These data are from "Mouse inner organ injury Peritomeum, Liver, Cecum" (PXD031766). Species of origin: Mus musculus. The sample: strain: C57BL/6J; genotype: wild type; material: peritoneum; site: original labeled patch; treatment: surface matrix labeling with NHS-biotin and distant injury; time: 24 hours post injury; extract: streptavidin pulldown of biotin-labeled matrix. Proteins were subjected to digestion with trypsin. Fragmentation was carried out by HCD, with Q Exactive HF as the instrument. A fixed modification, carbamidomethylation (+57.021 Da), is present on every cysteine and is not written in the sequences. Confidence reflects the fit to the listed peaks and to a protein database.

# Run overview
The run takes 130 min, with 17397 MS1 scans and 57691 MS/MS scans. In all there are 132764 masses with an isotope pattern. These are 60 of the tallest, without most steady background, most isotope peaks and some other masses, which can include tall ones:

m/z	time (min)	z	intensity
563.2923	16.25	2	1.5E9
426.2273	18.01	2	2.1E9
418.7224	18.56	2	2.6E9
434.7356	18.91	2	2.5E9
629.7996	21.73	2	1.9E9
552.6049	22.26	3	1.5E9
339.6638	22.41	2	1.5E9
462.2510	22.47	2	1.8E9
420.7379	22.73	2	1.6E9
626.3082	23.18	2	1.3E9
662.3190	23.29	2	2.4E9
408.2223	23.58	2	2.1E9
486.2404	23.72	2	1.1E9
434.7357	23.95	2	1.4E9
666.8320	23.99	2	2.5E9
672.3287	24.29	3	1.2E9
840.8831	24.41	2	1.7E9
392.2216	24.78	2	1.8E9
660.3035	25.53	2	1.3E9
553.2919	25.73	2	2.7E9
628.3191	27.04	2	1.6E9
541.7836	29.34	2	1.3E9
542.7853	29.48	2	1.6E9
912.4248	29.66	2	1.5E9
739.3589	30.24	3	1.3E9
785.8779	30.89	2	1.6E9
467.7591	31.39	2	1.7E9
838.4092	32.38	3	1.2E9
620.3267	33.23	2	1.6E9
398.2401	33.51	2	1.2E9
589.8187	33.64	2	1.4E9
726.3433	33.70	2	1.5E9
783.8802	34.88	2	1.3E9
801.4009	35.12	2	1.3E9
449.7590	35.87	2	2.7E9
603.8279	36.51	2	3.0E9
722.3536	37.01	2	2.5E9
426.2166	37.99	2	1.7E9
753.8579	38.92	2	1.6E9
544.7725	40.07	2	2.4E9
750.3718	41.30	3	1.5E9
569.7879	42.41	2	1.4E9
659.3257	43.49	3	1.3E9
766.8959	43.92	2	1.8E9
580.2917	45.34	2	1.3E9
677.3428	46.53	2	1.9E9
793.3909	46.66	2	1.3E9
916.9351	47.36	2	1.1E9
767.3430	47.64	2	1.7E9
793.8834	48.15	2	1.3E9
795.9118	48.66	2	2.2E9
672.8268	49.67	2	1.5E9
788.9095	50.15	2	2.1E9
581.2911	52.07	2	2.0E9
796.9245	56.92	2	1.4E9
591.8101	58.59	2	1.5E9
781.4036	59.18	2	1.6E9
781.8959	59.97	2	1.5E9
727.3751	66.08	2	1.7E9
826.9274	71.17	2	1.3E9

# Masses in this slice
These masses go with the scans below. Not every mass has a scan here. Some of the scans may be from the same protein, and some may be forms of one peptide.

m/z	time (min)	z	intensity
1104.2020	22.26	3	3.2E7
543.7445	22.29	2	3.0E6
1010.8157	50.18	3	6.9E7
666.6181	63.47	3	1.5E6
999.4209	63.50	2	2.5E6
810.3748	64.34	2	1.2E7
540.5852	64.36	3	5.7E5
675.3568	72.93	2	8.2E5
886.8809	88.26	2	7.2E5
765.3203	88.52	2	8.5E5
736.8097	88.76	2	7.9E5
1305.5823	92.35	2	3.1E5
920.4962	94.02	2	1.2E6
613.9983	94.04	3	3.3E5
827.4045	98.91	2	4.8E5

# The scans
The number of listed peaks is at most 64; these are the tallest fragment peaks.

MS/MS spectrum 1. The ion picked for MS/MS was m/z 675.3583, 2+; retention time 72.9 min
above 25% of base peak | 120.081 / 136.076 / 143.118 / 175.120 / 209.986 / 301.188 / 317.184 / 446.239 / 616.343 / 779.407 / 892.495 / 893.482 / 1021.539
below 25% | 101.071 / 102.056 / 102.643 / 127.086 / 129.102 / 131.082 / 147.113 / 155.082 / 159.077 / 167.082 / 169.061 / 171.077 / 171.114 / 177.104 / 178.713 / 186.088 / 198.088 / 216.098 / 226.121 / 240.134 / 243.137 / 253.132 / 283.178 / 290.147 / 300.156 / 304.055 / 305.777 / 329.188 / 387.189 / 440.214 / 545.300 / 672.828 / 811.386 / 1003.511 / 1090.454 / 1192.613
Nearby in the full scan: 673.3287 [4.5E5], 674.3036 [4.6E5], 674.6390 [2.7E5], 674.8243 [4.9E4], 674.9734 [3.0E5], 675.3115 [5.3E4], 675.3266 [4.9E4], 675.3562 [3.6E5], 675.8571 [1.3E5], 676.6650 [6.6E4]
Peptide matches:
  ASGIELYAVGVDR: 99%
Protein: Matrilin-3 (Matn3, O35701)
Fragment assignments:
102.056: immonium E
131.082: a2
136.076: immonium Y
143.118: GI-CO internal
159.077: b2
171.114: GI internal
175.120: y1
198.088: b3-H2O
216.098: b3
243.137: IE internal
290.147: y2
300.156: GIE internal
301.188: a4
329.188: b4
387.189: SGIE internal
440.214: b5-H2O
446.239: y4
545.300: y5
616.343: y6
779.407: y7
892.495: y8
1021.539: y9

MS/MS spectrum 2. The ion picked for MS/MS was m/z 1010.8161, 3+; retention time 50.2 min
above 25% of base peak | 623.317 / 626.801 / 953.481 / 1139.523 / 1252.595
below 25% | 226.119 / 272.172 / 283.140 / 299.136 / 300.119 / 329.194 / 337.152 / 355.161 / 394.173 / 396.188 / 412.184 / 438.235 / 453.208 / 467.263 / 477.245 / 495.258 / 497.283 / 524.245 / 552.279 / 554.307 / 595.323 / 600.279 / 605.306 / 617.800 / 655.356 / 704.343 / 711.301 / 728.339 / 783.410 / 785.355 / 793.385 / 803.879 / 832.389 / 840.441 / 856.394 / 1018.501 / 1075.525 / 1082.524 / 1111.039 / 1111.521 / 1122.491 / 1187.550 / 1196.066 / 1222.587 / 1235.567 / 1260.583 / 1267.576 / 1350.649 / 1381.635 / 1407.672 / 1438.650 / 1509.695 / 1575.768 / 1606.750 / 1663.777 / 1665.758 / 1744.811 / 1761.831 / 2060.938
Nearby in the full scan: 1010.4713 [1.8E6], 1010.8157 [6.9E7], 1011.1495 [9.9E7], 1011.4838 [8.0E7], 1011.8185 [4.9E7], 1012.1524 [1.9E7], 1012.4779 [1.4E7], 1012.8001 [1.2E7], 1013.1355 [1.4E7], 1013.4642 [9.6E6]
Peptide matches:
  PEAGAAGHRAHVDGGQRGPGGQQEPDWHR: 30%
Fragment assignments:
337.152: b4-H2O
355.161: b4
626.801: b13-NH3²⁺
1252.595: b13-NH3
1267.576: y23²⁺
1744.811: y16-NH3
1761.831: y16

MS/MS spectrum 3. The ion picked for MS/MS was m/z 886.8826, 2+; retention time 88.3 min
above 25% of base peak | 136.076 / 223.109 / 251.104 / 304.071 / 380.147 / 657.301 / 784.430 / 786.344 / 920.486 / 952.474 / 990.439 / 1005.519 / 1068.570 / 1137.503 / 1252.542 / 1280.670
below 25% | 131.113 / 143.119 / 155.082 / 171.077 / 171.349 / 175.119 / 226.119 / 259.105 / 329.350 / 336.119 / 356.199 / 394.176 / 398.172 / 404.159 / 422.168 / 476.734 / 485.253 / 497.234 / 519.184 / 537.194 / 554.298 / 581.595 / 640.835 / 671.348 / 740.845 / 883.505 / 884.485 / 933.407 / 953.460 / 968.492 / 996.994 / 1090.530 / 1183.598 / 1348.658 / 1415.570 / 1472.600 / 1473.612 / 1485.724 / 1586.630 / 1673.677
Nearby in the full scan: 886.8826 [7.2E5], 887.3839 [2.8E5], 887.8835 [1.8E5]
Peptide matches:
  VSGGGYDFGFEGDFYR: 99%
Protein: Collagen alpha-2(I) chain (Col1a2, Q01149)
Fragment assignments:
136.076: immonium Y
175.119: y1
226.119: b3-H2O
259.105: SGGG internal
336.119: GYD internal
485.253: y3
657.301: y5
786.344: y6
933.407: y7
990.439: y8
1137.503: y9
1252.542: y10
1415.570: y11
1472.600: y12
1473.612: y12 M+1
1586.630: y14
1673.677: y15

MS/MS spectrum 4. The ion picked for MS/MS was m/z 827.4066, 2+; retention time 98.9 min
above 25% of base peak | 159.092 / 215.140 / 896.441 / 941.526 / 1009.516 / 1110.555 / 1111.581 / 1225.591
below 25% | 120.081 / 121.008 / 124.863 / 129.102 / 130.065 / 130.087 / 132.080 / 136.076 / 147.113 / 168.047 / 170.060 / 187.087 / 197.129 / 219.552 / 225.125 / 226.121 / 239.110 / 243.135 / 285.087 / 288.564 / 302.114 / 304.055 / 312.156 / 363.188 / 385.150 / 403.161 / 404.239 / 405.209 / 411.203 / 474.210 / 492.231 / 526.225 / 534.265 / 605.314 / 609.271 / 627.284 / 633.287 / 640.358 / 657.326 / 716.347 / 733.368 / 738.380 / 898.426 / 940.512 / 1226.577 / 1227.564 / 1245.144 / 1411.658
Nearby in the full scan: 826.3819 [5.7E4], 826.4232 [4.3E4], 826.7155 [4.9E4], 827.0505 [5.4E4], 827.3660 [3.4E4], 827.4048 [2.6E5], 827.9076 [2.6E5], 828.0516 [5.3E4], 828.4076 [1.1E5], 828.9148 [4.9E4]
Peptide matches:
  ELWDTLYQLETDK: 99%
Protein: Troponin T, fast skeletal muscle (Tnnt3, Q9QZ47)
Fragment assignments:
129.102: y1-H2O
130.087: y1-NH3
136.076: immonium Y
147.113: y1
159.092: immonium W
215.140: a2
225.125: b2-H2O
243.135: b2
302.114: WD internal
363.188: y3
385.150: WDT-H2O internal
403.161: WDT internal
411.203: b3-H2O
474.210: y4-H2O
492.231: y4
526.225: b4-H2O
605.314: y5
627.284: b5-H2O
716.347: y6-NH3
733.368: y6
896.441: y7
1009.516: y8
1110.555: y9
1225.591: y10
1411.658: y11

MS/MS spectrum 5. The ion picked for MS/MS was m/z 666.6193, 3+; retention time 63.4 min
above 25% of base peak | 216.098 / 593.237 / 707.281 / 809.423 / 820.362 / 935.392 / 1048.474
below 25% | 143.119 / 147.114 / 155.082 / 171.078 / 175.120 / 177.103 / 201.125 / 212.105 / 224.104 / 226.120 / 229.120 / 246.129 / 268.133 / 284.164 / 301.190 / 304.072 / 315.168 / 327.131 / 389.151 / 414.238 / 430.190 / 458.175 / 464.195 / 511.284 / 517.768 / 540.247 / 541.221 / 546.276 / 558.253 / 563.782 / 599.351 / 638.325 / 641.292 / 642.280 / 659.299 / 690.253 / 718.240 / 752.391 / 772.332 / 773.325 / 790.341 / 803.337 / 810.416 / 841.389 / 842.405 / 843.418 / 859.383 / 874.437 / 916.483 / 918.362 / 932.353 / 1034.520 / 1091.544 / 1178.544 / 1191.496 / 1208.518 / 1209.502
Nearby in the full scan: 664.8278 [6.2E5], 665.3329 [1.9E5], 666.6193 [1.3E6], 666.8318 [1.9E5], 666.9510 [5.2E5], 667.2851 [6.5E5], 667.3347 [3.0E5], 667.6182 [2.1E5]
Peptide matches:
  TNVDQTMCLDINECER: 99%
Protein: Fibrillin-1 (Fbn1, Q61554)
Fragment assignments:
175.120: y1
201.125: LD-CO internal
216.098: b2
229.120: LD internal
315.168: b3
389.151: CLD internal
430.190: b4
464.195: y3
540.247: b5-H2O
541.221: b5-NH3
558.253: b5
593.237: y4
641.292: b6-H2O
642.280: b6-NH3
659.299: b6
690.253: y5-NH3
707.281: y5
772.332: b7-H2O
790.341: b7
803.337: y6-NH3
820.362: y6
918.362: y7-NH3
932.353: b8-H2O
935.392: y7
1048.474: y8
1208.518: y9

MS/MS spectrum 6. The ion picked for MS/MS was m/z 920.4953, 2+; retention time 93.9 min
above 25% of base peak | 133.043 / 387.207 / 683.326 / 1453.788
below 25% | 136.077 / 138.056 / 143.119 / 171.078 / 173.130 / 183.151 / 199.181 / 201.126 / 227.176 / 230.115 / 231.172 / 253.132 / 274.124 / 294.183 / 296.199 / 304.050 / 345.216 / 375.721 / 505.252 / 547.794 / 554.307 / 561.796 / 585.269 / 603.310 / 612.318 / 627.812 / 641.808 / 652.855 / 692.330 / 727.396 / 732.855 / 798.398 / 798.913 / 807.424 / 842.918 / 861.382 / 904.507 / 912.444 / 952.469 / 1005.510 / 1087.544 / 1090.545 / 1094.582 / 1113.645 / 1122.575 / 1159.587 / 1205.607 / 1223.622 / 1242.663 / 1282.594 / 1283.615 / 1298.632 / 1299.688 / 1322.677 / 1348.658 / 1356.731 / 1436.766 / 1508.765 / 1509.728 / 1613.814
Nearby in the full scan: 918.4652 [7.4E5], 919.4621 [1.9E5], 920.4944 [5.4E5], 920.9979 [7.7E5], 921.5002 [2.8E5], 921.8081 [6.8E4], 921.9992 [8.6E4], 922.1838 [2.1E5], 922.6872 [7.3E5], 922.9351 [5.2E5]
Peptide matches:
  ILCPGGEGFRPNPITVI: 99%
Protein: Fibrillin-1 (Fbn1, Q61554)
Fragment assignments:
133.043: immonium C(cam)
199.181: a2
227.176: b2
231.172: y2
387.207: b3
727.396: y14²⁺
798.398: y15-H2O²⁺
807.424: y15²⁺
1087.544: b10
1113.645: y10
1298.632: b12
1299.688: y12
1356.731: y13
1436.766: y14-NH3
1453.788: y14
1508.765: b14
1613.814: y15

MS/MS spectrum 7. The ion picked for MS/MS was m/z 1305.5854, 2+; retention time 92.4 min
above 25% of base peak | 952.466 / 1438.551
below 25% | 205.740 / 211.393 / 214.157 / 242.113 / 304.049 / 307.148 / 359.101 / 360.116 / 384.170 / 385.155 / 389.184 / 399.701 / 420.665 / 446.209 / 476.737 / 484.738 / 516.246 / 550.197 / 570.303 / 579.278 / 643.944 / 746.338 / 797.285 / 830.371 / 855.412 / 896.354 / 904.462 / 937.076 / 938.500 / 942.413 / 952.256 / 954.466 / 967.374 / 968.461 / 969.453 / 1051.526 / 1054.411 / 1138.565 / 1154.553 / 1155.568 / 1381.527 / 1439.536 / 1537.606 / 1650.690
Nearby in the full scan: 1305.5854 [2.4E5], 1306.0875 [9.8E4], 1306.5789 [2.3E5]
Peptide matches:
  QICPFGSGIIVGPDDSAVDMDECK: 90%
Protein: Fibrillin-1 (Fbn1, Q61554)
Fragment assignments:
214.157: a2
307.148: y2
384.170: b3-H2O
385.155: b3-NH3
389.184: PFGS internal
797.285: y6
896.354: y7
967.374: y8
1054.411: y9
1155.568: b11-NH3
1381.527: y12
1438.551: y13
1537.606: y14
1650.690: y15

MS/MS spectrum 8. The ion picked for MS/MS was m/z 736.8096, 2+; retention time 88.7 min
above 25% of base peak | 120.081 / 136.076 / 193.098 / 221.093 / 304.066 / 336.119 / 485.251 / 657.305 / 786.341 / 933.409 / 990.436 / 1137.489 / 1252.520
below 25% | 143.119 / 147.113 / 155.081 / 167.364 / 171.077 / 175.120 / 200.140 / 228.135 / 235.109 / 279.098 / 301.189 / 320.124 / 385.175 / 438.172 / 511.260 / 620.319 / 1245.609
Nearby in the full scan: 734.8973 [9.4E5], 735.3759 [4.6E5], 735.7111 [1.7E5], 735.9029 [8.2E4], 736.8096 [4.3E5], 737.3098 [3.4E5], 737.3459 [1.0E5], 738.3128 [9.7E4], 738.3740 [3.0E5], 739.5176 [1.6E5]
Relative to scan 3, this peptide measures about 300.15 Da lighter. The peaks in common include that scan's y1, y3, y5, y6, y7, y8, y9 and y10.
Peptide matches:
  GYDFGFEGDFYR: 99%
Protein: Collagen alpha-2(I) chain (Col1a2, Q01149)
Fragment assignments:
120.081: immonium F
136.076: immonium Y
175.120: y1
193.098: a2
221.093: b2
279.098: YD internal
320.124: DFG internal
336.119: b3
485.251: y3
657.305: y5
786.341: y6
933.409: y7
990.436: y8
1137.489: y9
1252.520: y10

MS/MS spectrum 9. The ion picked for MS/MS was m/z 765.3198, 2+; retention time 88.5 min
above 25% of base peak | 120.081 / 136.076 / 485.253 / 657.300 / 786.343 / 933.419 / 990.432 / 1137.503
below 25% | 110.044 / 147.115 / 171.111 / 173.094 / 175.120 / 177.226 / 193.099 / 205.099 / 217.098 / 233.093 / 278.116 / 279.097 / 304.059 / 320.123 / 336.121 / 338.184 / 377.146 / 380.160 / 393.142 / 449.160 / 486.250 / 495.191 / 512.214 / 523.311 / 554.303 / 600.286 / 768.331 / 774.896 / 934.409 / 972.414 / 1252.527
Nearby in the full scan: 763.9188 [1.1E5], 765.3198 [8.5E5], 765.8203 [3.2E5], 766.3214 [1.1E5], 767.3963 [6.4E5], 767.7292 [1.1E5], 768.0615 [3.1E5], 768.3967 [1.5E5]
Compared with scan 8, this peptide measures about 57.02 Da heavier. Shared peaks include that scan's y1, y3, y5, y6, y7, y8, y9 and y10. Shifted by that mass: scan 8's b2 to 278.116 (b3 here), b3 to 393.142 (b4 here).
Peptide matches:
  GGYDFGFEGDFYR: 99%
Protein: Collagen alpha-2(I) chain (Col1a2, Q01149)
Fragment assignments:
120.081: immonium F
136.076: immonium Y
175.120: y1
205.099: FG internal
278.116: b3
279.097: YD internal
320.123: DFG internal
336.121: GYD internal
338.184: y2
393.142: b4
485.253: y3
600.286: y4
657.300: y5
768.331: y6-H2O
786.343: y6
933.419: y7
972.414: y8-H2O
990.432: y8
1137.503: y9
1252.527: y10

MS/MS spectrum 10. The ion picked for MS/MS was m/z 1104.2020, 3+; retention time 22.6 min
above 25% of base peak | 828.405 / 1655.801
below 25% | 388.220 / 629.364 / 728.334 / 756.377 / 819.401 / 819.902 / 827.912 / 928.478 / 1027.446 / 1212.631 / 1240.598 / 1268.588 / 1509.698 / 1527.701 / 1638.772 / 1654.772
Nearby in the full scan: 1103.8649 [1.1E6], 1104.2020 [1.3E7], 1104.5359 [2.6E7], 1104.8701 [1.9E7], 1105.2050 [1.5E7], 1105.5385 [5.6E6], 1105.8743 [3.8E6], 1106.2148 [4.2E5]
Peptide matches: unassigned

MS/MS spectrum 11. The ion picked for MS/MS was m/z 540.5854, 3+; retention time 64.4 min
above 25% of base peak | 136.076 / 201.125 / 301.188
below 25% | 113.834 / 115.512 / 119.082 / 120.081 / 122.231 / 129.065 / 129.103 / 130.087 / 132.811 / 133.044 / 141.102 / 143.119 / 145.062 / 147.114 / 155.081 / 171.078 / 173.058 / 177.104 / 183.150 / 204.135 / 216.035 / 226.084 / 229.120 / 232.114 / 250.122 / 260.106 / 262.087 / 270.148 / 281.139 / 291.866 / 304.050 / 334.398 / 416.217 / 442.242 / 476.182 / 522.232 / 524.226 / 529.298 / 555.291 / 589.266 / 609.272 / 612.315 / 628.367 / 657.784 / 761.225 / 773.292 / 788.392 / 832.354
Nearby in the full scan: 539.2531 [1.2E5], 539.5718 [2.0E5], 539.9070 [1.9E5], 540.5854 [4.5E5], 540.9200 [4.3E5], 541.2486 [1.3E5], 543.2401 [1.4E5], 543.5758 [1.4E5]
Peptide matches:
  TCVDINECVLDPGK: 99%
Protein: Fibrillin-1 (Fbn1, Q61554)
Fragment assignments:
129.103: y1-H2O
130.087: y1-NH3
133.044: immonium C(cam)
147.114: y1
155.081: PG internal
201.125: DI-CO internal
204.135: y2
229.120: DI internal
232.114: CV-CO internal
260.106: CV internal
262.087: b2
301.188: y3
416.217: y4
476.182: b4
529.298: y5
589.266: b5
628.367: y6
788.392: y7
832.354: b7

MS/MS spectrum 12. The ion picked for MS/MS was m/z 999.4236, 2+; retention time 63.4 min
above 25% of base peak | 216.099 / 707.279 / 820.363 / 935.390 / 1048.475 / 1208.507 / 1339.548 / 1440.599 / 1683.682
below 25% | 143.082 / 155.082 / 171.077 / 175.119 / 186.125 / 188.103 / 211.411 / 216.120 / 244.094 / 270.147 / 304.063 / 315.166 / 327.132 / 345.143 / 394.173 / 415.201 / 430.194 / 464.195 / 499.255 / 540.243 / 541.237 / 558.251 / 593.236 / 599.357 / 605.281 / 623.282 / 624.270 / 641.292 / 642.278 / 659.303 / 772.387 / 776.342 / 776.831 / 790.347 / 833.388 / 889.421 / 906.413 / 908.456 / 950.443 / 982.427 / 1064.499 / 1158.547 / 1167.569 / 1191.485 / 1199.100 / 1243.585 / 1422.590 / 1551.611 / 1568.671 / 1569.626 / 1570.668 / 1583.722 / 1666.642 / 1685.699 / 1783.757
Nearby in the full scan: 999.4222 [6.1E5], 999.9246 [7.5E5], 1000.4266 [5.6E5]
The same neutral mass as scan 5, in a different charge state and at about the same time. Recurring here: that scan's y1, y3, y4, y5, y6, y7, y8 and y9.
Peptide matches:
  TNVDQTMCLDINECER: 99%
Protein: Fibrillin-1 (Fbn1, Q61554)
Fragment assignments:
175.119: y1
188.103: a2
216.099: b2
244.094: DQ internal
315.166: b3
327.132: DQT-H2O internal
345.143: DQT internal
430.194: b4
464.195: y3
540.243: b5-H2O
558.251: b5
593.236: y4
641.292: b6-H2O
642.278: b6-NH3
659.303: b6
707.279: y5
790.347: b7
820.363: y6
935.390: y7
1048.475: y8
1191.485: y9-NH3
1208.507: y9
1339.548: y10
1422.590: y11-H2O
1440.599: y11
1666.642: y13-NH3
1683.682: y13

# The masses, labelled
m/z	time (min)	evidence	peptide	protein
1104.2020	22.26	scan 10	unknown	-
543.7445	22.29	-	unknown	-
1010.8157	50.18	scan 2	PEAGAAGHRAHVDGGQRGPGGQQEPDWHR (only a guess)	-
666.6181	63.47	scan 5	TNVDQTMCLDINECER	Fbn1
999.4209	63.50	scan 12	TNVDQTMCLDINECER	Fbn1
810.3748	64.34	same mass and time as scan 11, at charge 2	TCVDINECVLDPGK	Fbn1
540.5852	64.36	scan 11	TCVDINECVLDPGK	Fbn1
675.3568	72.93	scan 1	ASGIELYAVGVDR	Matn3
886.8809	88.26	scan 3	VSGGGYDFGFEGDFYR	Col1a2
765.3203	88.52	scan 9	GGYDFGFEGDFYR	Col1a2
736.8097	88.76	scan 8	GYDFGFEGDFYR	Col1a2
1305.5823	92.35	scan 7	QICPFGSGIIVGPDDSAVDMDECK	Fbn1
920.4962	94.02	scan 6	ILCPGGEGFRPNPITVI	Fbn1
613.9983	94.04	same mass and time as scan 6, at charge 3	ILCPGGEGFRPNPITVI	Fbn1
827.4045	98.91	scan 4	ELWDTLYQLETDK	Tnnt3

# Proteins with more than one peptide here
- Scans 3, 8 and 9: 3 peptides of Collagen alpha-2(I) chain (Col1a2, Q01149). These scans cover residues 1109-1124 of its 1372 residues.
- Scans 5, 6, 7, 11 and 12: 4 peptides of Fibrillin-1 (Fbn1, Q61554). These scans cover residues 1589-1605, 1884-1899, 1972-1985 and 2111-2134 of its 2873 residues.